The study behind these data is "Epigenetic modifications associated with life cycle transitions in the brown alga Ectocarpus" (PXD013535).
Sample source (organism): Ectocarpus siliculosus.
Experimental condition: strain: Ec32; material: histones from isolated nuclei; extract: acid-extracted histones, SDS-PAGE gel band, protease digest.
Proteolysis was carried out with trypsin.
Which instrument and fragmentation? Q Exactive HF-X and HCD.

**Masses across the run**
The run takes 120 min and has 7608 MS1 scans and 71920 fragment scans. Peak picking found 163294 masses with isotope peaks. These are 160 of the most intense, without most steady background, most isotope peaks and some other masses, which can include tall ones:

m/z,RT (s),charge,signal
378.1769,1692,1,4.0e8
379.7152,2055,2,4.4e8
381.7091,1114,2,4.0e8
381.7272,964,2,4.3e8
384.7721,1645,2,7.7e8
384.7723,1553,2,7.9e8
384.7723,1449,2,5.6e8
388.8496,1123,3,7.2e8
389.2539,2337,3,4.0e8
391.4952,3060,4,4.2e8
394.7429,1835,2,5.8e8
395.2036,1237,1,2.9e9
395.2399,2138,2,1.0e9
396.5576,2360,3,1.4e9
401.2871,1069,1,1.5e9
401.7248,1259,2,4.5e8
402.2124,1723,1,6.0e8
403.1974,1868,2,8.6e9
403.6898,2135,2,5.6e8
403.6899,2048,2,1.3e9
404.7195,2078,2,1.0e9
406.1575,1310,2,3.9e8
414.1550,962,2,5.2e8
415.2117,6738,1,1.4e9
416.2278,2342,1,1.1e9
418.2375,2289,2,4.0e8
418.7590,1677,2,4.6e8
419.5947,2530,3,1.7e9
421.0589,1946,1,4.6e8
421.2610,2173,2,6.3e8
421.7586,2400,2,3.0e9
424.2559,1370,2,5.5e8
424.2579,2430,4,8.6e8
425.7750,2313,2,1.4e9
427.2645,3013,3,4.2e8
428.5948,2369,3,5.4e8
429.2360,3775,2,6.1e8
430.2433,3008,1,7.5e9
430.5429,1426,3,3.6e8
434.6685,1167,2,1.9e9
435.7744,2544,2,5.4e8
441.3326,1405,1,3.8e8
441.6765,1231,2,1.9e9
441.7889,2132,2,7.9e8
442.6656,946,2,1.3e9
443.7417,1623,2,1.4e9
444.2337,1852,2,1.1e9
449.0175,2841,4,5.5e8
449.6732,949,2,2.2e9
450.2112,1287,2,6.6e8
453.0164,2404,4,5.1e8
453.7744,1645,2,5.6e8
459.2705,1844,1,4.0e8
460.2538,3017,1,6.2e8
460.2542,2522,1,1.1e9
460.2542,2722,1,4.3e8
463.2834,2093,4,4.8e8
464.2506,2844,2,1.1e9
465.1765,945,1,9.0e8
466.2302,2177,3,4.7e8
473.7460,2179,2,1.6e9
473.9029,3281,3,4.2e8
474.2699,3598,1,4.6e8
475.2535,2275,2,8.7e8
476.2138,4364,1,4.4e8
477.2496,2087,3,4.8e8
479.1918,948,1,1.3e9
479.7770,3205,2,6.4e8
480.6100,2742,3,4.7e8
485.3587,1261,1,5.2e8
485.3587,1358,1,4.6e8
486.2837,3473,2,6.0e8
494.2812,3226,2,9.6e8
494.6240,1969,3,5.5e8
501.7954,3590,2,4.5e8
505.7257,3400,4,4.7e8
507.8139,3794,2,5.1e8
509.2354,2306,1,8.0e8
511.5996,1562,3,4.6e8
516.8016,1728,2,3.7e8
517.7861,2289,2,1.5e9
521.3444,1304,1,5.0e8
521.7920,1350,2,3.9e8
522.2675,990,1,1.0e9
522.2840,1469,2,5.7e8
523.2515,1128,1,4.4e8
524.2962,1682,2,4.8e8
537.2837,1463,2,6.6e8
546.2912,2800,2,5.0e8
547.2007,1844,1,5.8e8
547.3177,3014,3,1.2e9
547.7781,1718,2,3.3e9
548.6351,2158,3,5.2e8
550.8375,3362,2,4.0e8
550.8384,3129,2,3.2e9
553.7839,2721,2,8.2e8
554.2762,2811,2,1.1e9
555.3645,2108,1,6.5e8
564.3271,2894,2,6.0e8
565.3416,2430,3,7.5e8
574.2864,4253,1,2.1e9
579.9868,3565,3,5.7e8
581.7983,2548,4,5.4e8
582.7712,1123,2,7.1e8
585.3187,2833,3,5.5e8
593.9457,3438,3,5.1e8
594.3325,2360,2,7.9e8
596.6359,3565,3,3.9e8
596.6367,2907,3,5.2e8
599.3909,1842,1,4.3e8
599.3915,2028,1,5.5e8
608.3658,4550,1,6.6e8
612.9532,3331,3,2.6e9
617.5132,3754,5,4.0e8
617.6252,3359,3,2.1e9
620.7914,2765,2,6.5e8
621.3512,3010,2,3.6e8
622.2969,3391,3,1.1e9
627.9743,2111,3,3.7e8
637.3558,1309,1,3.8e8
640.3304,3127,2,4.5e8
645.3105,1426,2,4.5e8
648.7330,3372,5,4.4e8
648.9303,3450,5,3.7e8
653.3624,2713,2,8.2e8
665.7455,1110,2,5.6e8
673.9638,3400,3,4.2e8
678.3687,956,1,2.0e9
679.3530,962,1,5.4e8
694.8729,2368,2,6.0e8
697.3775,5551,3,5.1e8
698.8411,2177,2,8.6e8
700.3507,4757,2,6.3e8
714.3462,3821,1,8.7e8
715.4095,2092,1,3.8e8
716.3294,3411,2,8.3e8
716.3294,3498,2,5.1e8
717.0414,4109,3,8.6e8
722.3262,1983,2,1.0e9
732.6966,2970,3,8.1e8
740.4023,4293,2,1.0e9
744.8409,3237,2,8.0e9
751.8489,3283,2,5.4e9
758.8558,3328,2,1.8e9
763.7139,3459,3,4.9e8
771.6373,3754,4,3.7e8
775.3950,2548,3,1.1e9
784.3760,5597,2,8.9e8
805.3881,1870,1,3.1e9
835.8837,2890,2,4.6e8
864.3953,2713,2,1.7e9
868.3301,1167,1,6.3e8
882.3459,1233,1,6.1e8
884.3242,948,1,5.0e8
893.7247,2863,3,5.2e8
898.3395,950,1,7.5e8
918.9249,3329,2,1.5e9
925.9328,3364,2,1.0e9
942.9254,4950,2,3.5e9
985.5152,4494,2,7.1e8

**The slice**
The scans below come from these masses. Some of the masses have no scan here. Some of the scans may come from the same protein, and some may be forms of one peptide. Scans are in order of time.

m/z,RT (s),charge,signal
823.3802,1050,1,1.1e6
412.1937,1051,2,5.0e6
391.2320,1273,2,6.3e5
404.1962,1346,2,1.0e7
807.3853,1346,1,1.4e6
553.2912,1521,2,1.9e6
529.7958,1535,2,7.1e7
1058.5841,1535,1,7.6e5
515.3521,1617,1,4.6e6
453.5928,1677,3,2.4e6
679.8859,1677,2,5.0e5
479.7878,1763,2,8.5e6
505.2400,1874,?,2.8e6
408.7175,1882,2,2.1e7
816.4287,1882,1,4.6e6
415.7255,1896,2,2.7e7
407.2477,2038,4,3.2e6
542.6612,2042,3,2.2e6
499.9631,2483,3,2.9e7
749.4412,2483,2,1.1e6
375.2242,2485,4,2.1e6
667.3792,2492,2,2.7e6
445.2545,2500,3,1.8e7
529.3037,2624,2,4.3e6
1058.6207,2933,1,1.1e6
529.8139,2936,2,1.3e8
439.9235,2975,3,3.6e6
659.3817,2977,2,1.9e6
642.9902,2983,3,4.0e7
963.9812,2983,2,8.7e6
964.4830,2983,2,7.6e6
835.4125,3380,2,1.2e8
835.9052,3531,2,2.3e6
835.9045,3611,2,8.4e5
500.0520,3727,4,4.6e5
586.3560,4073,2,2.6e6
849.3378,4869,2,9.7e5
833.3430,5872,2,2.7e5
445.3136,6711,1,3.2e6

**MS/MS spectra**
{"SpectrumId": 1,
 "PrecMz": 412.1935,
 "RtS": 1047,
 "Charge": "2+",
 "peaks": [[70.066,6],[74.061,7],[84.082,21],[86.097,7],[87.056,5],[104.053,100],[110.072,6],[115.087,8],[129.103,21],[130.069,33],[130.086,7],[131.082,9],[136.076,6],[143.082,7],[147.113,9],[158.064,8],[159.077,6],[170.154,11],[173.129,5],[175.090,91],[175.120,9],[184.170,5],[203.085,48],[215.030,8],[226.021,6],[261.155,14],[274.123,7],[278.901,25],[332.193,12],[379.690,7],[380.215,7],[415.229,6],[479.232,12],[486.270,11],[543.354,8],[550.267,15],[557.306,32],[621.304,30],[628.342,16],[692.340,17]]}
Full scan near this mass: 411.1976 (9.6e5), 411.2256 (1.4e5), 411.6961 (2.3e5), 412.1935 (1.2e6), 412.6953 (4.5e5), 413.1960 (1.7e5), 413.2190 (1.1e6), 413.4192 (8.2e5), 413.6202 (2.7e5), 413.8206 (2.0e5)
Rank 1: MAAAM[Oxidation]AGGK (confidence 99%)
Source protein: 40S ribosomal protein S25 (Esi_0090_0028, D8LTW6)
Annotated peaks: 147.113 y1; 261.155 y3; 332.193 y4; 479.232 y5; 550.267 y6; 621.304 y7; 692.340 y8; 203.085 b2; 274.123 b3; 129.103 y1-H2O; 130.086 y1-NH3; 415.229 y5-CH4SO; 486.270 y6-CH4SO; 557.306 y7-CH4SO; 628.342 y8-CH4SO; 175.090 a2; 115.087 int. AA-CO; 143.082 int. AA; 84.082 immonium K-NH3; 104.053 immonium M

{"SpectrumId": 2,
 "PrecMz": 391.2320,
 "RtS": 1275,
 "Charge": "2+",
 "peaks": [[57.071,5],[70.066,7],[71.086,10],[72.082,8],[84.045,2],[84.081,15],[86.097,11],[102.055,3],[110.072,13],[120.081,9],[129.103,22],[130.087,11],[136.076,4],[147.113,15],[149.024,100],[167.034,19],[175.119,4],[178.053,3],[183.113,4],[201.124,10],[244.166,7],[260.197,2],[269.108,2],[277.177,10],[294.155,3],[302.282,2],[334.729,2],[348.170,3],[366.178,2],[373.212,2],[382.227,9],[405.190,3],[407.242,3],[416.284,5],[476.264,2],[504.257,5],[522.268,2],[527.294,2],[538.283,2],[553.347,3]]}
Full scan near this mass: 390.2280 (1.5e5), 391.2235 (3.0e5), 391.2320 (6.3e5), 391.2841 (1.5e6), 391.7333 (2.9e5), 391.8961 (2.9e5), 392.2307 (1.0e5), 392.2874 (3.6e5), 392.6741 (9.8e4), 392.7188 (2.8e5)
Rank 1: EVHGVLK (confidence 99%)
Source protein: Sm-like protein LSm7 (Lsm7, D8LPU6)
Annotated peaks: 147.113 y1; 260.197 y2; 416.284 y4; 553.347 y5; 277.177 y5++; 366.178 b3; 522.268 b5; 129.103 y1-H2O; 130.087 y1-NH3; 348.170 b3-H2O; 405.190 b4-H2O; 504.257 b5-H2O; 102.055 a1; 201.124 a2; 382.227 precursor-H2O++; 294.155 int. VHG; 407.242 int. HGVL; 72.082 immonium V; 84.045 immonium E-H2O; 84.081 immonium K-NH3; 86.097 immonium L/I; 110.072 immonium H

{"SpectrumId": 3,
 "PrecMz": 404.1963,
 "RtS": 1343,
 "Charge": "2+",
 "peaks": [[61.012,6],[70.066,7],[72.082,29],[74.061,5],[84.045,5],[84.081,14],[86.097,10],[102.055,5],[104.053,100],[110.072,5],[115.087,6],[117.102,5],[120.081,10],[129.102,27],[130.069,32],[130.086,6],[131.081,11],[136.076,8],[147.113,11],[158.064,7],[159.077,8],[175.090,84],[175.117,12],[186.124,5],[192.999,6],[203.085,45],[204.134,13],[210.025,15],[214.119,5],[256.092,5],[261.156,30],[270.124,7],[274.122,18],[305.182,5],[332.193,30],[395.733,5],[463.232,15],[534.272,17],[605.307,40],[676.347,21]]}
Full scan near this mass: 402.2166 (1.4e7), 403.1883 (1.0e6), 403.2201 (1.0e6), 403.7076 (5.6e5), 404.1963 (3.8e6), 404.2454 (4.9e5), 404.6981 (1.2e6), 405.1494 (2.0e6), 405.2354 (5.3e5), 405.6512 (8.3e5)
Relative to scan 1, this peptide measures about 15.99 Da lighter. The peaks in common include scan 1's b2, b3, y1, y3 and y4. Moved by the same mass: that scan's y5 to 463.232, y6 to 534.272, y7 to 605.307, y8 to 676.347.
Rank 1: MAAAMAGGK (confidence 99%)
Source protein: 40S ribosomal protein S25 (Esi_0090_0028, D8LTW6)
Annotated peaks: 147.113 y1; 204.134 y2; 261.156 y3; 332.193 y4; 463.232 y5; 534.272 y6; 605.307 y7; 676.347 y8; 203.085 b2; 274.122 b3; 129.102 y1-H2O; 130.086 y1-NH3; 186.124 y2-H2O; 175.090 a2; 214.119 int. AAA; 84.081 immonium K-NH3; 104.053 immonium M

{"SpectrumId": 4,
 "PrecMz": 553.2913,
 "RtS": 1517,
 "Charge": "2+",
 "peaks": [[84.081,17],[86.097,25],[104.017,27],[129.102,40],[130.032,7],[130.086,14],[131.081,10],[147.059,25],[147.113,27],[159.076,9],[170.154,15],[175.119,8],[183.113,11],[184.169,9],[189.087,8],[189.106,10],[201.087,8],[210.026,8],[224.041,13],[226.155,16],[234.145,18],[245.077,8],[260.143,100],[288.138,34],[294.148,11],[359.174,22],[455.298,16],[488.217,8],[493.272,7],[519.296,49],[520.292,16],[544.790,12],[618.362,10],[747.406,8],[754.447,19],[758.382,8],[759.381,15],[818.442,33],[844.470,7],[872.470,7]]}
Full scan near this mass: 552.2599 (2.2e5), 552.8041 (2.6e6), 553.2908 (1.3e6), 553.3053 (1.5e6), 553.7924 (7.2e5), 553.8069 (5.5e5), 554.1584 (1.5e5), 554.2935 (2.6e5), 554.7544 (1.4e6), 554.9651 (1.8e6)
Rank 1: C[Propionamide]LAEVPKM[Oxidation]K (confidence 70%)
Source protein: 40S ribosomal protein S25 (Esi_0090_0028, D8LTW6), if the peptide is right
Annotated peaks: 147.113 y1; 294.148 y2; 519.296 y4; 618.362 y5; 747.406 y6; 818.442 y7; 288.138 b2; 359.174 b3; 488.217 b4; 129.102 y1-H2O; 130.086 y1-NH3; 455.298 y4-CH4SO; 754.447 y7-CH4SO; 147.059 a1; 260.143 a2; 201.087 int. AE; 226.155 int. PK; 84.081 immonium K-NH3; 86.097 immonium L/I

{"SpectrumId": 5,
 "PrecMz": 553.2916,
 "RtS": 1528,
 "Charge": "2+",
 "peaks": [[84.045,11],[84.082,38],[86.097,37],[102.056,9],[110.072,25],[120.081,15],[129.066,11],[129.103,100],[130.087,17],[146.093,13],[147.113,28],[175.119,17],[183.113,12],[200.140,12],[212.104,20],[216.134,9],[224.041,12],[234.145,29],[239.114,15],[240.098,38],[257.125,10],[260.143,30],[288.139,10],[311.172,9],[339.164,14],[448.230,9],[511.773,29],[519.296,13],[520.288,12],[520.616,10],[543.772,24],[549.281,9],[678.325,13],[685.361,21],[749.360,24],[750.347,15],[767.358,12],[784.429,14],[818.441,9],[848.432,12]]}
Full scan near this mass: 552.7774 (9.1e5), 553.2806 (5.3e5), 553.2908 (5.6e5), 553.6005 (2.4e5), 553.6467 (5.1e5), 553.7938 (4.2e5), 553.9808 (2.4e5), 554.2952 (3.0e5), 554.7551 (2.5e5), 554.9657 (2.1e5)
Rank 1: C[Propionamide]LAEVPKM[Oxidation]K (confidence 35%)
Source protein: 40S ribosomal protein S25 (Esi_0090_0028, D8LTW6), if the peptide is right
Annotated peaks: 147.113 y1; 519.296 y4; 818.441 y7; 288.139 b2; 129.103 y1-H2O; 130.087 y1-NH3; 260.143 a2; 84.045 immonium E-H2O; 84.082 immonium K-NH3; 86.097 immonium L/I; 102.056 immonium E

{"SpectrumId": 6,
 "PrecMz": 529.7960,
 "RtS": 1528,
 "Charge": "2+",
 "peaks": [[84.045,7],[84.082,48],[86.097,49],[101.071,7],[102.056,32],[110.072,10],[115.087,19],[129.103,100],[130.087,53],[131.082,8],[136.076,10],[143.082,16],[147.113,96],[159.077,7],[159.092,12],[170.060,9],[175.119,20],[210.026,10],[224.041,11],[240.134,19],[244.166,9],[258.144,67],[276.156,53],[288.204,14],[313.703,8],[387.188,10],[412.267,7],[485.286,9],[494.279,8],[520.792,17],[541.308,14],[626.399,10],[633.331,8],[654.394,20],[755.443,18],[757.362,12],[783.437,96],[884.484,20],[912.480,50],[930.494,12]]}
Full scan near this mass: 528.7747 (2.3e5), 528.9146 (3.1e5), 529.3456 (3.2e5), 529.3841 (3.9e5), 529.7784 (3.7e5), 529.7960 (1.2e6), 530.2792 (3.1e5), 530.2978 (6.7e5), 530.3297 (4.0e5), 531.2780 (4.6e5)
Rank 1: AAIRELEEK (confidence 99%)
Source protein: 40S ribosomal protein S25 (Esi_0090_0028, D8LTW6)
Annotated peaks: 147.113 y1; 276.156 y2; 494.279 y8++; 143.082 b2; 412.267 b4; 541.308 b5; 654.394 b6; 783.437 b7; 912.480 b8; 129.103 y1-H2O; 130.087 y1-NH3; 258.144 y2-H2O; 387.188 y3-H2O; 115.087 a2; 626.399 a6; 755.443 a7; 884.484 a8; 520.792 precursor-H2O++; 84.045 immonium E-H2O; 84.082 immonium K-NH3; 86.097 immonium L/I; 102.056 immonium E

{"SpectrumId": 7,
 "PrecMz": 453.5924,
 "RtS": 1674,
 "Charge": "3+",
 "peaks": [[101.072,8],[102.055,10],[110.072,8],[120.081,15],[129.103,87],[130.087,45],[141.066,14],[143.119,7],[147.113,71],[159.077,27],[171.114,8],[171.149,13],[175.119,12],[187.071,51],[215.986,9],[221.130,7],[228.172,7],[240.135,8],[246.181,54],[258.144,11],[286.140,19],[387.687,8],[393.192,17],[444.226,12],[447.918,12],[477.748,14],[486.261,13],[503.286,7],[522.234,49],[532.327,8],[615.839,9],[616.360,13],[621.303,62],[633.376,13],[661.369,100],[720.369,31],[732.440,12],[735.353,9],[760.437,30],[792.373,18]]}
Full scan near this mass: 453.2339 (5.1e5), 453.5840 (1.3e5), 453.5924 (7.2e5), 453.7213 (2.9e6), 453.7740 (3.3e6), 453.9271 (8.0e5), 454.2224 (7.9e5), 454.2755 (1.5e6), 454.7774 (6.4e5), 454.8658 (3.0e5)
Rank 1: KERETVLDLQK (confidence 99%)
Source protein: Sm-like protein LSm7 (Lsm7, D8LPU6)
Annotated peaks: 147.113 y1; 503.286 y4; 616.360 y5; 615.839 y10++; 258.144 b2; 486.261 b8++; 129.103 y1-H2O; 130.087 y1-NH3; 240.135 b2-H2O; 477.748 b8-NH3++; 447.918 precursor-NH3+++; 101.072 immonium Q; 102.055 immonium E
Probably mixed in: GEVVESMR (2+), giving 175.119 y1; 187.071 b2; 286.140 b3; 393.192 y3; 522.234 y4; 621.303 y5; 720.369 y6

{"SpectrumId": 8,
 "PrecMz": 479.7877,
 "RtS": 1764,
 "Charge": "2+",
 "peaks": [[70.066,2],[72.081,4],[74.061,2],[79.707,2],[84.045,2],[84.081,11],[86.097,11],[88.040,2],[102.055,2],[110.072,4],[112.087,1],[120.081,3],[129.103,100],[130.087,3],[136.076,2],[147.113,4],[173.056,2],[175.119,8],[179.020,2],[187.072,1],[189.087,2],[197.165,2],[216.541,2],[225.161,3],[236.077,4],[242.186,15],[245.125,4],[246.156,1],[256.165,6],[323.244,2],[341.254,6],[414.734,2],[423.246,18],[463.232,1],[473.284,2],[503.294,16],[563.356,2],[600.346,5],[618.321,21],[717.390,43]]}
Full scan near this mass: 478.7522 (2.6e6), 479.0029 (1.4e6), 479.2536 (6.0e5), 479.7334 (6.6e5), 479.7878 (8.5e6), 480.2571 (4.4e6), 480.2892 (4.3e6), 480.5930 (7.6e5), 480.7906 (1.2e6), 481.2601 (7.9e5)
Rank 1: LKVN[Deamidated]GSLAR (confidence 99%)
Source protein: 40S ribosomal protein S25 (Esi_0090_0028, D8LTW6)
Annotated peaks: 175.119 y1; 246.156 y2; 503.294 y5; 618.321 y6; 717.390 y7; 423.246 y8++; 242.186 b2; 341.254 b3; 414.734 y8-NH3++; 225.161 b2-NH3; 323.244 b3-H2O; 173.056 int. N[Deamidated]G; 72.081 immonium V; 84.081 immonium K-NH3; 86.097 immonium L/I; 112.087 immonium R-NH3

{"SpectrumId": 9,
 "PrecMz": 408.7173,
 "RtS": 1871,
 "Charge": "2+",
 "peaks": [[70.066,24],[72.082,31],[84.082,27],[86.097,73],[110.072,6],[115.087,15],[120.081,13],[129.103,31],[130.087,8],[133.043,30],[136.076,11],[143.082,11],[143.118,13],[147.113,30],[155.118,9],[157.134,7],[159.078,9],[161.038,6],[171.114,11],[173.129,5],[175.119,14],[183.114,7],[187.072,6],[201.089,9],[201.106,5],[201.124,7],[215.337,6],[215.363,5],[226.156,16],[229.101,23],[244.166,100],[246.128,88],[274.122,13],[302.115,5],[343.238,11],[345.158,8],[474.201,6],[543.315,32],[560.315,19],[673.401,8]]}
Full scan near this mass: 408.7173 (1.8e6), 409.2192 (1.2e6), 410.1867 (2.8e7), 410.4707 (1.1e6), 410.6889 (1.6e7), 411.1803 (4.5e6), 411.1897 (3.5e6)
Rank 1: C[Carbamidomethyl]LAEVPK (confidence 99%)
Source protein: 40S ribosomal protein S25 (Esi_0090_0028, D8LTW6)
Annotated peaks: 147.113 y1; 244.166 y2; 343.238 y3; 543.315 y5; 274.122 b2; 345.158 b3; 474.201 b4; 129.103 y1-H2O; 130.087 y1-NH3; 226.156 y2-H2O; 133.043 a1; 246.128 a2; 201.089 int. AE; 70.066 immonium P; 72.082 immonium V; 84.082 immonium K-NH3; 86.097 immonium L/I

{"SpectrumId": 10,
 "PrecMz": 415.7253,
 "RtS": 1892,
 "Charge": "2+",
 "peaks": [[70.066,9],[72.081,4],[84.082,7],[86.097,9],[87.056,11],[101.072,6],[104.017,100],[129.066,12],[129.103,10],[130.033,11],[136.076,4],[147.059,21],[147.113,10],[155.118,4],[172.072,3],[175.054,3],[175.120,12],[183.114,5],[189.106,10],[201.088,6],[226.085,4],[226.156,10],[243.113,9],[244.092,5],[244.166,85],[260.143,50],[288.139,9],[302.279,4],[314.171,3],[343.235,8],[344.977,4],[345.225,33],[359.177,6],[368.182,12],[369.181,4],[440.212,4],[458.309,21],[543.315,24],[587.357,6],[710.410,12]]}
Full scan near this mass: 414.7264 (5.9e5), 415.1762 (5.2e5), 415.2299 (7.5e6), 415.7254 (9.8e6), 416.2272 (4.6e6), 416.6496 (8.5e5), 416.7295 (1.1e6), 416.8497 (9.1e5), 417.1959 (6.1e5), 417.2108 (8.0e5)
Compared with scan 9, this peptide measures about 14.02 Da heavier. Shared peaks include scan 9's y1, y2, y3 and y5. Moved by the same mass: scan 9's b2 to 288.139, b3 to 359.177.
Rank 1: C[Propionamide]LAEVPK (confidence 75%)
Source protein: 40S ribosomal protein S25 (Esi_0090_0028, D8LTW6), if the peptide is right
Annotated peaks: 147.113 y1; 244.166 y2; 343.235 y3; 543.315 y5; 288.139 b2; 359.177 b3; 129.103 y1-H2O; 226.156 y2-H2O; 147.059 a1; 260.143 a2; 201.088 int. AE; 314.171 int. LAE; 70.066 immonium P; 72.081 immonium V; 84.082 immonium K-NH3; 86.097 immonium L/I

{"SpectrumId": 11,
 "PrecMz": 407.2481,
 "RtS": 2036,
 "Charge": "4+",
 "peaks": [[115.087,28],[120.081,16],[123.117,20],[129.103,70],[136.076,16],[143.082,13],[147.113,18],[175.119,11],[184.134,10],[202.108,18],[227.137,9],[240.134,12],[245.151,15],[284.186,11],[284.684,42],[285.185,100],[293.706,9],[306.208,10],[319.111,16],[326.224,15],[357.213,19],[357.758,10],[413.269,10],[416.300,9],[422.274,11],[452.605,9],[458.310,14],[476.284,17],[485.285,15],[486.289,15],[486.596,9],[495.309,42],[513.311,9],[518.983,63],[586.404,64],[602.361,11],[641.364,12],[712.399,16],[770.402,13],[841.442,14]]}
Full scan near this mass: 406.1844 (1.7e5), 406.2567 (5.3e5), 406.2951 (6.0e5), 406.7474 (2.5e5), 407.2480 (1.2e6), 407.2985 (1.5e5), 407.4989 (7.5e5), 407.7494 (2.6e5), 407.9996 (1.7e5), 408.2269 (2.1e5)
Rank 1: AAIRELEEKGLIRK (confidence 99%)
Source protein: 40S ribosomal protein S25 (Esi_0090_0028, D8LTW6)
Annotated peaks: 147.113 y1; 416.300 y3; 586.404 y5; 293.706 y5++; 357.758 y6++; 422.274 y7++; 495.309 y12+++; 518.983 y13+++; 143.082 b2; 129.103 y1-H2O; 413.269 y7-H2O++; 115.087 a2

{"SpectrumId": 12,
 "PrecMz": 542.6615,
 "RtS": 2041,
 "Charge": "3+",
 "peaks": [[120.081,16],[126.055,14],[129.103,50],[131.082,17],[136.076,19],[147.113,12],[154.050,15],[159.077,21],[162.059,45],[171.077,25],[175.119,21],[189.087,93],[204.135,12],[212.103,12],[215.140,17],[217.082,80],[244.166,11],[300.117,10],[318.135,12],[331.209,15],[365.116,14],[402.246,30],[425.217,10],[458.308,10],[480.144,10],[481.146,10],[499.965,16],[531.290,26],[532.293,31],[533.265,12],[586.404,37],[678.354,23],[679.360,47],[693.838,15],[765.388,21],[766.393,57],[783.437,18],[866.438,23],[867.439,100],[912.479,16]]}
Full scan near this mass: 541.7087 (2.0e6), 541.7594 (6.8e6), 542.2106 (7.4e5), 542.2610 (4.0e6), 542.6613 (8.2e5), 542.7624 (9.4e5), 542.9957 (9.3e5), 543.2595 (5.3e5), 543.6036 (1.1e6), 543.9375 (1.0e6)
Relative to scan 6, this peptide measures about 567.39 Da heavier. The peaks in common include that scan's b7, b8 and y1.
Rank 1: AAIRELEEKGLIRK (confidence 90%)
Source protein: 40S ribosomal protein S25 (Esi_0090_0028, D8LTW6)
Annotated peaks: 147.113 y1; 586.404 y5; 783.437 b7; 912.479 b8; 129.103 y1-H2O
Probably mixed in: SETSFEAGVR (2+), giving 175.119 y1; 217.082 b2; 331.209 y3; 402.246 y4; 531.290 y5; 678.354 y6; 765.388 y7; 866.438 y8

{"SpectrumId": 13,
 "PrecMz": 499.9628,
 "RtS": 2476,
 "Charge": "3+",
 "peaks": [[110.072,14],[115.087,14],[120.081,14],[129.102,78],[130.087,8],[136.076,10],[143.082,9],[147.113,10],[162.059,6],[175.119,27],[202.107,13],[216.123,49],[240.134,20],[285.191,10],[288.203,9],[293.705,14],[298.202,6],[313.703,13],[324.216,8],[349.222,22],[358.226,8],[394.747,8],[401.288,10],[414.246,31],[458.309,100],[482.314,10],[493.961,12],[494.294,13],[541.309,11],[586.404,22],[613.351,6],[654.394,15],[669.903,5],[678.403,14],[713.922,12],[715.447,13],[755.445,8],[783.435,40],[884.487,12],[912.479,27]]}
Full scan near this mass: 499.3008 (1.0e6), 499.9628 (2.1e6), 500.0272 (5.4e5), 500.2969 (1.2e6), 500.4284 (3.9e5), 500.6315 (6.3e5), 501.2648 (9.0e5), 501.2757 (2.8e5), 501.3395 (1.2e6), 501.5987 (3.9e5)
Compared with scan 12, this peptide measures about 128.10 Da lighter. Recurring here: scan 12's b7 and b8. Moved by the same mass: that scan's y5 to 458.309 (y4 here).
Rank 1: AAIRELEEKGLIR (confidence 99%)
Source protein: 40S ribosomal protein S25 (Esi_0090_0028, D8LTW6)
Annotated peaks: 175.119 y1; 288.203 y2; 401.288 y3; 458.309 y4; 586.404 y5; 293.705 y5++; 715.447 y6; 358.226 y6++; 678.403 y11++; 713.922 y12++; 143.082 b2; 541.309 b5; 654.394 b6; 783.435 b7; 912.479 b8; 285.191 y5-NH3++; 349.222 y6-H2O++; 613.351 y10-NH3++; 115.087 a2; 755.445 a7; 884.487 a8; 493.961 precursor-H2O+++; 494.294 precursor-H2O+++ isotope

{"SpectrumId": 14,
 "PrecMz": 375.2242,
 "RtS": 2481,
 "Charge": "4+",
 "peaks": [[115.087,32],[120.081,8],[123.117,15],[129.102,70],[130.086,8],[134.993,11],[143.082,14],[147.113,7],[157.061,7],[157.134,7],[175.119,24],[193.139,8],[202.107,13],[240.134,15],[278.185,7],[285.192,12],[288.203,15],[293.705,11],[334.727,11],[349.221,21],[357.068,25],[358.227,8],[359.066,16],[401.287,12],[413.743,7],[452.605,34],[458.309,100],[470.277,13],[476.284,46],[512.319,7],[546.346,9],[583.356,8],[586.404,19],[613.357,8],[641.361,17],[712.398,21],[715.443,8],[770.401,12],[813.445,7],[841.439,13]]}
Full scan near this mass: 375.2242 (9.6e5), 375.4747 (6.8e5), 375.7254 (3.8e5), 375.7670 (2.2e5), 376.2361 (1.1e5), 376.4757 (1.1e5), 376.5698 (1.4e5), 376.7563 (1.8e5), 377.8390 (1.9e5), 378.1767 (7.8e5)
Same neutral mass as scan 13, in a different charge state and at about the same time. The peaks in common include scan 13's y1, y2, y3, y4, y5, y5++, y6 and y6++.
Rank 1: AAIRELEEKGLIR (confidence 99%)
Source protein: 40S ribosomal protein S25 (Esi_0090_0028, D8LTW6)
Annotated peaks: 175.119 y1; 288.203 y2; 401.287 y3; 458.309 y4; 586.404 y5; 293.705 y5++; 715.443 y6; 358.227 y6++; 452.605 y11+++; 476.284 y12+++; 143.082 b2; 285.192 y5-NH3++; 349.221 y6-H2O++; 413.743 y7-H2O++; 115.087 a2; 512.319 int. IREL

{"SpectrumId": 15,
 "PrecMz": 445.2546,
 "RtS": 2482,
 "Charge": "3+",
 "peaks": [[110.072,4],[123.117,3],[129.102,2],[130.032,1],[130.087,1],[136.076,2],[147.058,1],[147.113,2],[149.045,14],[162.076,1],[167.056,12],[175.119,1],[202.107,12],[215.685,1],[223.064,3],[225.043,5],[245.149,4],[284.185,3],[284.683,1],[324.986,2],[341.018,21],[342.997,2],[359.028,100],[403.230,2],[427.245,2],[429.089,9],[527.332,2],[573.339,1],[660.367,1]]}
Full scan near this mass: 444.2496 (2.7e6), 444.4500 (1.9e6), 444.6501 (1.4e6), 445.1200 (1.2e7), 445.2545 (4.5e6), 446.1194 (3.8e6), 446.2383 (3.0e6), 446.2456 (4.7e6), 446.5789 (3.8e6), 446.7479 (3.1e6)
Rank 1: M[Oxidation]KLITASGLVER (confidence 90%)
Source protein: 40S ribosomal protein S25 (Esi_0090_0028, D8LTW6)
Annotated peaks: 175.119 y1; 403.230 y3; 573.339 y5; 660.367 y6

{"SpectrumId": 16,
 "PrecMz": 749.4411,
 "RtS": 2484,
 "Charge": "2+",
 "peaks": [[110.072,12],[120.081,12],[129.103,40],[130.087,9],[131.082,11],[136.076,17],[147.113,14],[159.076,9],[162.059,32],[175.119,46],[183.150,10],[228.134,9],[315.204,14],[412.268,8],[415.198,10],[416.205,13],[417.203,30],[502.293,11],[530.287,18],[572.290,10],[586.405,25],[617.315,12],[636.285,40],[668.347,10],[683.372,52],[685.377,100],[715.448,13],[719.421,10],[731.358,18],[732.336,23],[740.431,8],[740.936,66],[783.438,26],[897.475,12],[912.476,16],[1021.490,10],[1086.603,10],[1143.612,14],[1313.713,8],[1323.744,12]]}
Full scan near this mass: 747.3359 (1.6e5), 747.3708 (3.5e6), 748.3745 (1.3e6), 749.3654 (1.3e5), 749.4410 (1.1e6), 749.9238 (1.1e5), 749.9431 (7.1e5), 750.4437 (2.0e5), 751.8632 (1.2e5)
The same neutral mass as scan 14, in a different charge state and at about the same time. Shared peaks include scan 14's y1, y5 and y6.
Rank 1: AAIRELEEKGLIR (confidence 90%)
Source protein: 40S ribosomal protein S25 (Esi_0090_0028, D8LTW6)
Annotated peaks: 175.119 y1; 586.405 y5; 715.448 y6; 412.268 b4; 783.438 b7; 912.476 b8; 740.431 precursor-H2O++; 740.936 precursor-NH3++

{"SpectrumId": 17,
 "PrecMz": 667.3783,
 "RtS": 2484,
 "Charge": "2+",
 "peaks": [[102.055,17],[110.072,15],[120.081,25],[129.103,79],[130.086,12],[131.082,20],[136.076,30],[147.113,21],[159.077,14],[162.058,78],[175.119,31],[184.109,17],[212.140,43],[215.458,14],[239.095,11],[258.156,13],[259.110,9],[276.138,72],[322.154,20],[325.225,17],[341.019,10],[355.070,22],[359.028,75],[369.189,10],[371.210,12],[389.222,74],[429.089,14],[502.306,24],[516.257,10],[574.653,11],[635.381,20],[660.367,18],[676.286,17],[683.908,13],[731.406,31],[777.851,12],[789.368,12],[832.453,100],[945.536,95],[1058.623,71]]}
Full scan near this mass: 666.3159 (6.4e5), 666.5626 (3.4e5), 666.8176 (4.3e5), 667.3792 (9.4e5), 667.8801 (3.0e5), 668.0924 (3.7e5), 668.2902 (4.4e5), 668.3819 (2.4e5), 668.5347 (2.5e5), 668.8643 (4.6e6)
Rank 1: M[Oxidation]KLITASGLVER (confidence 99%)
Source protein: 40S ribosomal protein S25 (Esi_0090_0028, D8LTW6)
Annotated peaks: 175.119 y1; 660.367 y6; 731.406 y7; 832.453 y8; 945.536 y9; 1058.623 y10; 276.138 b2; 389.222 b3; 502.306 b4; 212.140 b2-CH4SO; 259.110 b2-NH3; 325.225 b3-CH4SO; 371.210 b3-H2O; 635.381 precursor-CH4SO++; 131.082 int. AS-CO; 159.077 int. AS; 102.055 immonium E

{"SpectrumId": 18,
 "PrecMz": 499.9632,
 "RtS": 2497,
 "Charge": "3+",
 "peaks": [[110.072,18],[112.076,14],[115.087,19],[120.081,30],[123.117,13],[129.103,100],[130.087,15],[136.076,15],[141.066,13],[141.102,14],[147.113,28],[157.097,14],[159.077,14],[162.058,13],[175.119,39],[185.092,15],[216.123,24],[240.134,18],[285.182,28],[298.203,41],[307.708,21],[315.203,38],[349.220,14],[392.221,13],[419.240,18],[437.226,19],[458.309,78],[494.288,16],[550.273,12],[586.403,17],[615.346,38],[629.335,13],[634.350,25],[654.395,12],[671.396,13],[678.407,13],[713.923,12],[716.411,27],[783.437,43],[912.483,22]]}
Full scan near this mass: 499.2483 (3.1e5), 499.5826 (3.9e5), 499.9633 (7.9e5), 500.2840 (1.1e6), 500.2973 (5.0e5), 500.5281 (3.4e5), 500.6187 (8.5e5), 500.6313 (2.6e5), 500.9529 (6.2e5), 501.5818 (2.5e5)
Same neutral mass as scan 14, at another charge and at about the same time. Recurring here: scan 14's y1, y4 and y5.
Rank 1: AAIRELEEKGLIR (confidence 99%)
Source protein: 40S ribosomal protein S25 (Esi_0090_0028, D8LTW6)
Annotated peaks: 175.119 y1; 458.309 y4; 586.403 y5; 678.407 y11++; 713.923 y12++; 654.395 b6; 783.437 b7; 392.221 b7++; 912.483 b8; 349.220 y6-H2O++; 115.087 a2; 494.288 precursor-NH3+++

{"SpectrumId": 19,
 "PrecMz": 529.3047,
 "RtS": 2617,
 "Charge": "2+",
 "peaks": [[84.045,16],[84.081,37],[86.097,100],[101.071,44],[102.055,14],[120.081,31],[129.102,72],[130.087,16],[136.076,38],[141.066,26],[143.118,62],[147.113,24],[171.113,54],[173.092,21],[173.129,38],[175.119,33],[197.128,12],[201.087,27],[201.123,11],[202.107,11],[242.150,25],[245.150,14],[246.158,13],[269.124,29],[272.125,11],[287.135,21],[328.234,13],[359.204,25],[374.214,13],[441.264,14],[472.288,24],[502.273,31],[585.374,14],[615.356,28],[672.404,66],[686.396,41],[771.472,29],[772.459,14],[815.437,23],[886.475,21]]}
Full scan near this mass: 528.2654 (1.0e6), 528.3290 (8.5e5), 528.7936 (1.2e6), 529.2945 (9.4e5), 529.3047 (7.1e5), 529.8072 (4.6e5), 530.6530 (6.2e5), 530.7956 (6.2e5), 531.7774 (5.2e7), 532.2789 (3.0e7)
Rank 1: GTQVSLISPR (confidence 99%)
Source protein: Sm-like protein LSm7 (Lsm7, D8LPU6)
Annotated peaks: 175.119 y1; 359.204 y3; 472.288 y4; 585.374 y5; 672.404 y6; 771.472 y7; 287.135 b3; 441.264 y8-H2O++; 141.066 b2-H2O; 269.124 b3-H2O; 84.045 immonium Q-NH3; 86.097 immonium L/I; 101.071 immonium Q

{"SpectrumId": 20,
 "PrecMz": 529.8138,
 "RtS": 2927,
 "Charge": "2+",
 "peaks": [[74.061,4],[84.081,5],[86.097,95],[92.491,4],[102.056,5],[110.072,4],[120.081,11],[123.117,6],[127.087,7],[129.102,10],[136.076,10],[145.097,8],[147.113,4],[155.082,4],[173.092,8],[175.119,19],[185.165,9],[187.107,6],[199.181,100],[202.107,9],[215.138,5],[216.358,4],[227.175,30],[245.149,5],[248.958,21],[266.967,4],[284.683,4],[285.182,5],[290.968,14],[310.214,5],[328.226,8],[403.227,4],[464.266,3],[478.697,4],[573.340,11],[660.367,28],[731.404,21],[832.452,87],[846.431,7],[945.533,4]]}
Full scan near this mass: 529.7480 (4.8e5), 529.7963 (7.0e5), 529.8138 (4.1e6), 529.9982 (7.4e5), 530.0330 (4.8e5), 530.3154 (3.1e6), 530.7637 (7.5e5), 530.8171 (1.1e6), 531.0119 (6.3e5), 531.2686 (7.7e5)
Relative to scan 15, this peptide measures about 275.13 Da lighter. Shared peaks include scan 15's y1, y3, y5 and y6.
Rank 1: LITASGLVER (confidence 99%)
Source protein: 40S ribosomal protein S25 (Esi_0090_0028, D8LTW6)
Annotated peaks: 175.119 y1; 403.227 y3; 573.340 y5; 660.367 y6; 731.404 y7; 832.452 y8; 945.533 y9; 227.175 b2; 328.226 b3; 464.266 y9-H2O++; 310.214 b3-H2O; 199.181 a2; 145.097 int. TA-CO; 155.082 int. TA-H2O; 173.092 int. TA; 215.138 int. IT; 74.061 immonium T; 86.097 immonium L/I; 102.056 immonium E

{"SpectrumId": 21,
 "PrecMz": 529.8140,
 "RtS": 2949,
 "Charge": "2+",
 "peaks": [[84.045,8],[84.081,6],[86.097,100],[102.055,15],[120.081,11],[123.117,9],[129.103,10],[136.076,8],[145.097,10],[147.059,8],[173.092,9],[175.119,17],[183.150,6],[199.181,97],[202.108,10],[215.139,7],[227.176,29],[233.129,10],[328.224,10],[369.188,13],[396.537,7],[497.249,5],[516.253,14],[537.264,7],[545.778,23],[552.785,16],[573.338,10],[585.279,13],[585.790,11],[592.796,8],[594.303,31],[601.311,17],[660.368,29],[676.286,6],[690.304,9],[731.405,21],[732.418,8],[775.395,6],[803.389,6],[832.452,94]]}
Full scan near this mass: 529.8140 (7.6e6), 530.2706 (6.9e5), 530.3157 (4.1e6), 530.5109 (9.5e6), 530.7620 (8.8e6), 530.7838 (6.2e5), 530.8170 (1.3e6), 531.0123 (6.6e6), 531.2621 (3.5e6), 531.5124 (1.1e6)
Same precursor as scan 20 and at about the same time. The peaks in common include that scan's b2, b3, y1, y5, y6, y7 and y8.
Rank 1: LITASGLVER (confidence 99%)
Source protein: 40S ribosomal protein S25 (Esi_0090_0028, D8LTW6)
Annotated peaks: 175.119 y1; 573.338 y5; 660.368 y6; 731.405 y7; 832.452 y8; 227.176 b2; 328.224 b3; 199.181 a2; 145.097 int. TA-CO; 173.092 int. TA; 215.139 int. IT; 84.045 immonium E-H2O; 86.097 immonium L/I; 102.055 immonium E

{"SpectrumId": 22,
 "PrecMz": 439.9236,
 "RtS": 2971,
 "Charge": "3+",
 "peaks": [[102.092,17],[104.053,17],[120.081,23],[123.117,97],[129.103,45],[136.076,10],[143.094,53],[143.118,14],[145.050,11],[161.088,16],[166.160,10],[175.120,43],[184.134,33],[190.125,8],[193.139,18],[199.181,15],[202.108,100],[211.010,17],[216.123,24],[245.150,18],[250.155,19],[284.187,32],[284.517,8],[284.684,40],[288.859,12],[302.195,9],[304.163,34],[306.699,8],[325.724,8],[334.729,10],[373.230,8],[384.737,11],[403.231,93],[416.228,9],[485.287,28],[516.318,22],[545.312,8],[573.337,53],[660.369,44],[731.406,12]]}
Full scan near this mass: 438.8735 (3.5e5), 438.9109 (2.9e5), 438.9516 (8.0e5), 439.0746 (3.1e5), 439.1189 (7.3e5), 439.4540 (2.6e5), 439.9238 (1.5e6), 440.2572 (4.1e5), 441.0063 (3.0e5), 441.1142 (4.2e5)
Compared with scan 15, this peptide measures about 15.99 Da lighter. Recurring here: scan 15's y1, y3, y5 and y6.
Rank 1: MKLITASGLVER (confidence 99%)
Source protein: 40S ribosomal protein S25 (Esi_0090_0028, D8LTW6)
Annotated peaks: 175.120 y1; 304.163 y2; 403.231 y3; 516.318 y4; 573.337 y5; 660.369 y6; 731.406 y7; 373.230 b3; 104.053 immonium M

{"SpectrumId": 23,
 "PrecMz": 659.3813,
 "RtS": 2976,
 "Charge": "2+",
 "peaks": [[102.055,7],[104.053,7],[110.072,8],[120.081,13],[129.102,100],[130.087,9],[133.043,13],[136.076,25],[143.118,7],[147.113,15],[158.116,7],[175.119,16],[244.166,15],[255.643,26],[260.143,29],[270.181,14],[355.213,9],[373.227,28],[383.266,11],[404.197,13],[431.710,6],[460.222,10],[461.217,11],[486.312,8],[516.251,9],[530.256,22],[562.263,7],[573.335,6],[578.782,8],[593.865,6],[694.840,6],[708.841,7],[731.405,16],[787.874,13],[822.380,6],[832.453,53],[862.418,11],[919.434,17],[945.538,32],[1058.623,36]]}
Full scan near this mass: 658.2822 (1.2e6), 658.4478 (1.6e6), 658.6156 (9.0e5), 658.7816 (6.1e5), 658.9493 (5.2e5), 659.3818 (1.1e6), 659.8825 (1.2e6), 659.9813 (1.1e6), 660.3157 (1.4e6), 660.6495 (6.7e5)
The same neutral mass as scan 22, in a different charge state and at about the same time. Shared peaks include that scan's b3, y1, y5 and y7.
Rank 1: MKLITASGLVER (confidence 99%)
Source protein: 40S ribosomal protein S25 (Esi_0090_0028, D8LTW6)
Annotated peaks: 175.119 y1; 573.335 y5; 731.405 y7; 832.453 y8; 945.538 y9; 1058.623 y10; 593.865 y11++; 260.143 b2; 373.227 b3; 486.312 b4; 355.213 b3-H2O; 270.181 int. GLV; 102.055 immonium E; 104.053 immonium M

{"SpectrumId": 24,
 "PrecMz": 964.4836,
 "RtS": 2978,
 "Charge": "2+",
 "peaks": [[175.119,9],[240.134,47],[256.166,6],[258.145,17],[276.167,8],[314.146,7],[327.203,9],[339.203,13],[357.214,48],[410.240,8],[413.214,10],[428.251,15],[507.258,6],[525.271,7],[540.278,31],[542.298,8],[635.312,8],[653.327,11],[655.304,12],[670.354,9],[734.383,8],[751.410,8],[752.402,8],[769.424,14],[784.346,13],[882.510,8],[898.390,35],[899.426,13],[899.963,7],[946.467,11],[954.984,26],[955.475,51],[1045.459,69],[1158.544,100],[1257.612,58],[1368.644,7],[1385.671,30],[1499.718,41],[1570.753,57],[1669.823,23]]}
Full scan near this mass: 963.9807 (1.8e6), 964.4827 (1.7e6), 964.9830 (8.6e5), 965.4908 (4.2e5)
Rank 1: EKVANQVLFNEDTYTR selected as M+1 (confidence 99%)
Source protein: 40S ribosomal protein S25 (Esi_0090_0028, D8LTW6)
Annotated peaks: 175.119 y1; 276.167 y2; 540.278 y4; 655.304 y5; 784.346 y6; 898.390 y7; 1045.459 y8; 1158.544 y9; 1257.612 y10; 1385.671 y11; 1499.718 y12; 1570.753 y13; 1669.823 y14; 258.145 b2; 357.214 b3; 428.251 b4; 542.298 b5; 670.354 b6; 769.424 b7; 882.510 b8; 1368.644 y11-NH3; 240.134 b2-H2O; 339.203 b3-H2O; 410.240 b4-H2O; 525.271 b5-NH3; 653.327 b6-NH3; 751.410 b7-H2O; 752.402 b7-NH3; 954.984 precursor-H2O++; 955.475 precursor-NH3++; 314.146 int. ANQ; 413.214 int. VANQ

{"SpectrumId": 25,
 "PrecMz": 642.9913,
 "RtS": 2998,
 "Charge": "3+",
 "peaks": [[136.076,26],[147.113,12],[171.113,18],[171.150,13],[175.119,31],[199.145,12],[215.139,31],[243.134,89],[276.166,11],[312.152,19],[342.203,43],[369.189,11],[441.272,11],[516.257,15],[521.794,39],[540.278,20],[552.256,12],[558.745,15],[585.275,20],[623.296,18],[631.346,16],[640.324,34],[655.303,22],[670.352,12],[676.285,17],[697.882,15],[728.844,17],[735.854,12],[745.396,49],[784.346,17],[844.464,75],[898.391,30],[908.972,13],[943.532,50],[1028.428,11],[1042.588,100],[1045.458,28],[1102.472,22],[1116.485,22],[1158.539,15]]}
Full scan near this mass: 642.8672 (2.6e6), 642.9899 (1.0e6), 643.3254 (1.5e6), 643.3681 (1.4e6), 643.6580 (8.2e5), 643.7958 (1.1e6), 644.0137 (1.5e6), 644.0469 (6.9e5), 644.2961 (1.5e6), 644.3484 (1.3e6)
Rank 1: EKVANQVLFNEDTYTR (confidence 99%)
Source protein: 40S ribosomal protein S25 (Esi_0090_0028, D8LTW6)
Annotated peaks: 175.119 y1; 276.166 y2; 540.278 y4; 655.303 y5; 784.346 y6; 898.391 y7; 1045.458 y8; 1158.539 y9; 670.352 b6; 1028.428 y8-NH3; 136.076 immonium Y
Probably mixed in: IEVVVNNAGITR (2+), giving 243.134 b2; 342.203 b3; 441.272 b4; 745.396 y7; 844.464 y8; 943.532 y9

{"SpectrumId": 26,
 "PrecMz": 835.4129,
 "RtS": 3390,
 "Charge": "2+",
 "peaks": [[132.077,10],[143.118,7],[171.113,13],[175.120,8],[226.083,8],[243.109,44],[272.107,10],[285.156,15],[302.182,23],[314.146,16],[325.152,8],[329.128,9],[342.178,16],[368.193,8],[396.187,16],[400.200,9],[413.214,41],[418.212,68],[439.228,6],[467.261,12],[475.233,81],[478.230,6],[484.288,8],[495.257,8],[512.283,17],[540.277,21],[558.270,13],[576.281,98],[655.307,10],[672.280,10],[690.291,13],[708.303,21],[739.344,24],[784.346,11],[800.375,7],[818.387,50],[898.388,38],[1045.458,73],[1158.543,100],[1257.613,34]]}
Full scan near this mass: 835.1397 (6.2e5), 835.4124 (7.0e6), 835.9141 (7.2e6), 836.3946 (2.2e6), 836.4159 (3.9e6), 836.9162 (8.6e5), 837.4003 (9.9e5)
Compared with scan 25, the neutral mass is about 257.14 Da lighter. Recurring here: scan 25's y1, y4, y5, y6, y7, y8 and y9. Shifted by that mass: that scan's b6 to 413.214 (b4 here).
Rank 1: VANQVLFNEDTYTR (confidence 99%)
Source protein: 40S ribosomal protein S25 (Esi_0090_0028, D8LTW6)
Annotated peaks: 175.120 y1; 439.228 y3; 540.277 y4; 655.307 y5; 784.346 y6; 898.388 y7; 1045.458 y8; 1158.543 y9; 1257.613 y10; 171.113 b2; 285.156 b3; 413.214 b4; 512.283 b5; 396.187 b4-NH3; 495.257 b5-NH3; 143.118 a2; 484.288 a5; 243.109 int. NQ; 314.146 int. ANQ; 342.178 int. NQV

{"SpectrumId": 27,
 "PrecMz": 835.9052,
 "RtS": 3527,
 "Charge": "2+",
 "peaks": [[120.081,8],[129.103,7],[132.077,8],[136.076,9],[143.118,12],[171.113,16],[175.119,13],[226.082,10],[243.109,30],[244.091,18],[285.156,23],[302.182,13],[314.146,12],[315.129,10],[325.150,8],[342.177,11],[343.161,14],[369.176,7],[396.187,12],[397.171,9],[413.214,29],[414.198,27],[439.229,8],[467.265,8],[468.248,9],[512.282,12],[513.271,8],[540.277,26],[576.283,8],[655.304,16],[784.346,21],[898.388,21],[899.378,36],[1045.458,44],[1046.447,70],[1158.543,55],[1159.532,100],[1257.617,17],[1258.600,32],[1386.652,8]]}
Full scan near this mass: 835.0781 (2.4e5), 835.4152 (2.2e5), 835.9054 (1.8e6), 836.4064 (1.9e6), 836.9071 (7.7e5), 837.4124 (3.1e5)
Compared with scan 26, this peptide measures about 0.98 Da heavier. Recurring here: that scan's y3, y4, y5, y6, y7, y8, y9 and y10. Moved by the same mass: scan 26's b4 to 414.198, b5 to 513.271.
Rank 1: VANQ[Deamidated]VLFNEDTYTR (confidence 80%) / VANQVLFN[Deamidated]EDTYTR (confidence 15%)
Source protein: 40S ribosomal protein S25 (Esi_0090_0028, D8LTW6)
Annotated peaks, taking the likeliest candidate: 175.119 y1; 439.229 y3; 540.277 y4; 655.304 y5; 784.346 y6; 898.388 y7; 1045.458 y8; 1158.543 y9; 1257.617 y10; 1386.652 y11; 171.113 b2; 285.156 b3; 414.198 b4; 513.271 b5; 396.187 b4-H2O; 397.171 b4-NH3; 143.118 a2; 244.091 int. NQ[Deamidated]; 315.129 int. ANQ[Deamidated]; 343.161 int. NQ[Deamidated]V; 120.081 immonium F; 136.076 immonium Y

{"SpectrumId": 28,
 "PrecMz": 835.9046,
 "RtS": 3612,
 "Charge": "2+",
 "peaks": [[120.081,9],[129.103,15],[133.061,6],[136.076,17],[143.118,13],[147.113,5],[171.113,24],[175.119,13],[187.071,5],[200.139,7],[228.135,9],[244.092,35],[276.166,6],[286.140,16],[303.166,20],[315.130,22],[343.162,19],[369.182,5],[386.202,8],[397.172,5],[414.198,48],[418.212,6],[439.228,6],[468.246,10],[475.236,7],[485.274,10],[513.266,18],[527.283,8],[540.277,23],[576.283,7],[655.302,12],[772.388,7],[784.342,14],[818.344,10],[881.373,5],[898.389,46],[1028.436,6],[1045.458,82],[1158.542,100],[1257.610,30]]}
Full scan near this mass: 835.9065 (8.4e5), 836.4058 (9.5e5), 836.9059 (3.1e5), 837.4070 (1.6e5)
Compared with scan 26, this peptide measures about 0.98 Da heavier. Shared peaks include that scan's y3, y4, y5, y6, y7, y8, y9 and y10. Moved by the same mass: that scan's b3 to 286.140, b4 to 414.198, b5 to 513.266.
Rank 1: VAN[Deamidated]QVLFNEDTYTR (confidence 98%)
Source protein: 40S ribosomal protein S25 (Esi_0090_0028, D8LTW6)
Annotated peaks: 175.119 y1; 276.166 y2; 439.228 y3; 540.277 y4; 655.302 y5; 784.342 y6; 898.389 y7; 1045.458 y8; 1158.542 y9; 1257.610 y10; 171.113 b2; 286.140 b3; 414.198 b4; 513.266 b5; 1028.436 y8-NH3; 397.172 b4-NH3; 143.118 a2; 386.202 a4; 485.274 a5; 187.071 int. AN[Deamidated]; 200.139 int. QV-CO; 228.135 int. QV; 244.092 int. N[Deamidated]Q; 315.130 int. AN[Deamidated]Q; 343.162 int. N[Deamidated]QV; 120.081 immonium F; 136.076 immonium Y

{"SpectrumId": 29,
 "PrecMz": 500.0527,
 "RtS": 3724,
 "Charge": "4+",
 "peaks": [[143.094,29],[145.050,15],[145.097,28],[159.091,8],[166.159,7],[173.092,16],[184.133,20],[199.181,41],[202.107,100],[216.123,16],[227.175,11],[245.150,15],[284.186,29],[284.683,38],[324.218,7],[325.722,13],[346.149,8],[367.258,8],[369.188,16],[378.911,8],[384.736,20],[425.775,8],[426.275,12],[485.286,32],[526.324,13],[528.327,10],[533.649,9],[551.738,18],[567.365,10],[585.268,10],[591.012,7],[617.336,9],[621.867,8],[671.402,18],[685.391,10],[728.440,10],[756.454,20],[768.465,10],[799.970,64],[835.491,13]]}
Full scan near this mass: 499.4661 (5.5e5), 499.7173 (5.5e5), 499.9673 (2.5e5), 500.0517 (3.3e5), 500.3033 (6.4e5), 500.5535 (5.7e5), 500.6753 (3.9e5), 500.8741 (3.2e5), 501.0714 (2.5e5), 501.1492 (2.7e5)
Rank 1: LITASGLVERLKVNGSLAR (confidence 90%)
Source protein: 40S ribosomal protein S25 (Esi_0090_0028, D8LTW6)
Annotated peaks: 617.336 y6; 621.867 y11++; 671.402 y12++; 756.454 y14++; 799.970 y15++; 533.649 y15+++; 835.491 y16++; 591.012 y17+++; 227.175 b2; 485.286 y5-H2O; 199.181 a2

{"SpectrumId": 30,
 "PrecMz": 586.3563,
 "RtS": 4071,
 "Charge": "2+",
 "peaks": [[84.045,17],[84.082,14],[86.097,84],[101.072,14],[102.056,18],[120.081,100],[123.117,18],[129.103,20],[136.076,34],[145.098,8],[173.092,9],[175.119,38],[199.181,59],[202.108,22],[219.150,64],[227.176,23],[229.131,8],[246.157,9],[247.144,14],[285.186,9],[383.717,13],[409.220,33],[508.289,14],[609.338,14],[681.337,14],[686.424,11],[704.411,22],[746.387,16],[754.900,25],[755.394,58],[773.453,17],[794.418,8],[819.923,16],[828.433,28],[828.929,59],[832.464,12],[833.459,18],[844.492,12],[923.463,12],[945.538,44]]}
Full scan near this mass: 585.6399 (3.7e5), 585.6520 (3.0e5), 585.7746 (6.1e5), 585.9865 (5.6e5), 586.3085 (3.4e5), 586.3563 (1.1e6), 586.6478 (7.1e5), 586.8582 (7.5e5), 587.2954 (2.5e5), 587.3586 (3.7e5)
Relative to scan 21, this peptide measures about 113.08 Da heavier. The peaks in common include scan 21's b2. Moved by the same mass: that scan's y5 to 686.424 (y6 here), y6 to 773.453 (y7 here), y7 to 844.492 (y8 here), y8 to 945.538 (y9 here).
Rank 1: LITASGLVERL (confidence 85%)
Source protein: 40S ribosomal protein S25 (Esi_0090_0028, D8LTW6)
Annotated peaks: 686.424 y6; 773.453 y7; 844.492 y8; 945.538 y9; 227.176 b2; 199.181 a2; 84.045 immonium E-H2O; 86.097 immonium L/I; 102.056 immonium E

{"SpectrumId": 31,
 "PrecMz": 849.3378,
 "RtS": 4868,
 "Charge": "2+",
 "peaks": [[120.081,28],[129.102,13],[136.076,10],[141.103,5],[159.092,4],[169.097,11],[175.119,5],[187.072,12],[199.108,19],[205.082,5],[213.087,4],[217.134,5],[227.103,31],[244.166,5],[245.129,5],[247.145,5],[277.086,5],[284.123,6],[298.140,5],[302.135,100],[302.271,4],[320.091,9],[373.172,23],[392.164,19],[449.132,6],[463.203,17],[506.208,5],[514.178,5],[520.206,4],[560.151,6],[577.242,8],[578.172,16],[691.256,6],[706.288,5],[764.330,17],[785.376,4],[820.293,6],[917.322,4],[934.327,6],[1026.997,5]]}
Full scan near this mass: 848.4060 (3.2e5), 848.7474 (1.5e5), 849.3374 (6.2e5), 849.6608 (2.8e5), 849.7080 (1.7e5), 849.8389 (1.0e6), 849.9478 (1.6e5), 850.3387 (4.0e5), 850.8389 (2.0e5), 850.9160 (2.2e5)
Rank 1: DGM[Oxidation]EEIENPFM[Oxidation]APEG (confidence 99%)
Source protein: Sm-like protein LSm7 (Lsm7, D8LPU6)
Annotated peaks: 205.082 y2; 302.135 y3; 373.172 y4; 520.206 y5; 764.330 y7; 320.091 b3; 449.132 b4; 578.172 b5; 691.256 b6; 820.293 b7; 187.072 y2-H2O; 284.123 y3-H2O; 514.178 b5-CH4SO; 917.322 b8-NH3; 141.103 int. AP-CO; 169.097 int. AP; 199.108 int. PE-CO; 217.134 int. PF-CO; 227.103 int. PE; 245.129 int. PF; 277.086 int. M[Oxidation]E; 298.140 int. APE; 392.164 int. PFM[Oxidation]; 463.203 int. PFM[Oxidation]A; 506.208 int. NPFM[Oxidation]; 120.081 immonium F

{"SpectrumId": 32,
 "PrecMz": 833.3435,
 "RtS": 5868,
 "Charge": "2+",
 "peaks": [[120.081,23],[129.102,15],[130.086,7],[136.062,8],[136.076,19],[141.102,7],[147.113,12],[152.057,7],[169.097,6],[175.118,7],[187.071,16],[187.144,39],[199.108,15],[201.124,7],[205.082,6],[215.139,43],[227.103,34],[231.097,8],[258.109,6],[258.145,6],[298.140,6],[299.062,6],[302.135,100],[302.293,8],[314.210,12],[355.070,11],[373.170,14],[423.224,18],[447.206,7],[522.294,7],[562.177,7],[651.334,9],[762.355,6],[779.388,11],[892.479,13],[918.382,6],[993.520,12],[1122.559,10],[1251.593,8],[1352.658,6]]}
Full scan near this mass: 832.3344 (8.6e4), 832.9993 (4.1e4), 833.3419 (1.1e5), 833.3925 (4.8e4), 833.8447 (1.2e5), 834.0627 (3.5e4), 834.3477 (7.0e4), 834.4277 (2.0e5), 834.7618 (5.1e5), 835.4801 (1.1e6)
Against scan 31, this peptide measures about 31.99 Da lighter. The peaks in common include that scan's y2, y3 and y4.
Rank 1: DGMEEIENPFMAPEG (confidence 90%)
Source protein: Sm-like protein LSm7 (Lsm7, D8LPU6)
Annotated peaks: 205.082 y2; 302.135 y3; 373.170 y4; 562.177 b5; 187.071 y2-H2O; 298.140 int. APE; 447.206 int. PFMA; 120.081 immonium F

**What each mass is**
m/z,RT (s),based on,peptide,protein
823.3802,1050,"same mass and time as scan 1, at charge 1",MAAAM[Oxidation]AGGK,40S ribosomal protein S25 (D8LTW6)
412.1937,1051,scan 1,MAAAM[Oxidation]AGGK,40S ribosomal protein S25 (D8LTW6)
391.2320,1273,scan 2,EVHGVLK,Lsm7
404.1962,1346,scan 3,MAAAMAGGK,40S ribosomal protein S25 (D8LTW6)
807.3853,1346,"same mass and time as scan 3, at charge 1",MAAAMAGGK,40S ribosomal protein S25 (D8LTW6)
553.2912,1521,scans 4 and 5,C[Propionamide]LAEVPKM[Oxidation]K (uncertain),"40S ribosomal protein S25 (D8LTW6), if the peptide is right"
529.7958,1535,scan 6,AAIRELEEK,40S ribosomal protein S25 (D8LTW6)
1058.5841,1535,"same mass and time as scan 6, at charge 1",AAIRELEEK,40S ribosomal protein S25 (D8LTW6)
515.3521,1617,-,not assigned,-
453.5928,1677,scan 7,KERETVLDLQK,Lsm7
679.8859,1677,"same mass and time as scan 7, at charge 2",KERETVLDLQK,Lsm7
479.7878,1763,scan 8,LKVN[Deamidated]GSLAR,40S ribosomal protein S25 (D8LTW6)
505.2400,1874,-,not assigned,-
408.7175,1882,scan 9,C[Carbamidomethyl]LAEVPK,40S ribosomal protein S25 (D8LTW6)
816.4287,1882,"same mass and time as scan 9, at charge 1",C[Carbamidomethyl]LAEVPK,40S ribosomal protein S25 (D8LTW6)
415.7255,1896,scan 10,C[Propionamide]LAEVPK (uncertain),"40S ribosomal protein S25 (D8LTW6), if the peptide is right"
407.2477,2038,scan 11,AAIRELEEKGLIRK,40S ribosomal protein S25 (D8LTW6)
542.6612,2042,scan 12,AAIRELEEKGLIRK,40S ribosomal protein S25 (D8LTW6)
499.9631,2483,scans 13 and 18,AAIRELEEKGLIR,40S ribosomal protein S25 (D8LTW6)
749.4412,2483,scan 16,AAIRELEEKGLIR,40S ribosomal protein S25 (D8LTW6)
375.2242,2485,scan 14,AAIRELEEKGLIR,40S ribosomal protein S25 (D8LTW6)
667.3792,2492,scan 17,M[Oxidation]KLITASGLVER,40S ribosomal protein S25 (D8LTW6)
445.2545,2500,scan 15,M[Oxidation]KLITASGLVER,40S ribosomal protein S25 (D8LTW6)
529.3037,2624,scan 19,GTQVSLISPR,Lsm7
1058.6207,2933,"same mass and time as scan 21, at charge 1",LITASGLVER,40S ribosomal protein S25 (D8LTW6)
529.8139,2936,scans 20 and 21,LITASGLVER,40S ribosomal protein S25 (D8LTW6)
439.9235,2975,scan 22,MKLITASGLVER,40S ribosomal protein S25 (D8LTW6)
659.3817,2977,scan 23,MKLITASGLVER,40S ribosomal protein S25 (D8LTW6)
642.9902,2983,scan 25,EKVANQVLFNEDTYTR,40S ribosomal protein S25 (D8LTW6)
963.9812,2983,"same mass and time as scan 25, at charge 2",EKVANQVLFNEDTYTR,40S ribosomal protein S25 (D8LTW6)
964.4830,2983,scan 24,EKVANQVLFNEDTYTR selected as M+1,40S ribosomal protein S25 (D8LTW6)
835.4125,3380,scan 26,VANQVLFNEDTYTR,40S ribosomal protein S25 (D8LTW6)
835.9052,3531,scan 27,VANQ[Deamidated]VLFNEDTYTR (site uncertain),40S ribosomal protein S25 (D8LTW6)
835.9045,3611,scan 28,VAN[Deamidated]QVLFNEDTYTR,40S ribosomal protein S25 (D8LTW6)
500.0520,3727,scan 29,LITASGLVERLKVNGSLAR,40S ribosomal protein S25 (D8LTW6)
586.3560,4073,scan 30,LITASGLVERL,40S ribosomal protein S25 (D8LTW6)
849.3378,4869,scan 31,DGM[Oxidation]EEIENPFM[Oxidation]APEG,Lsm7
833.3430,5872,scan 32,DGMEEIENPFMAPEG,Lsm7
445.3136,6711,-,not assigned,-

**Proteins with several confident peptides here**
- Scans 1, 3, 6, 8, 9, 11, 12, 13, 14, 15, 16, 17, 18, 20, 21, 22, 23, 24, 25, 26, 27, 28, 29 and 30: 12 peptides of 40S ribosomal protein S25 (Esi_0090_0028, D8LTW6). These scans cover residues 14-22 and 35-92 of its 110 residues. Scans 4, 5 and 10 may belong here too.
- Scans 2, 7, 19, 31 and 32: 4 peptides of Sm-like protein LSm7 (Lsm7, D8LPU6). These scans cover residues 7-17, 32-38 and 78-102 of its 102 residues.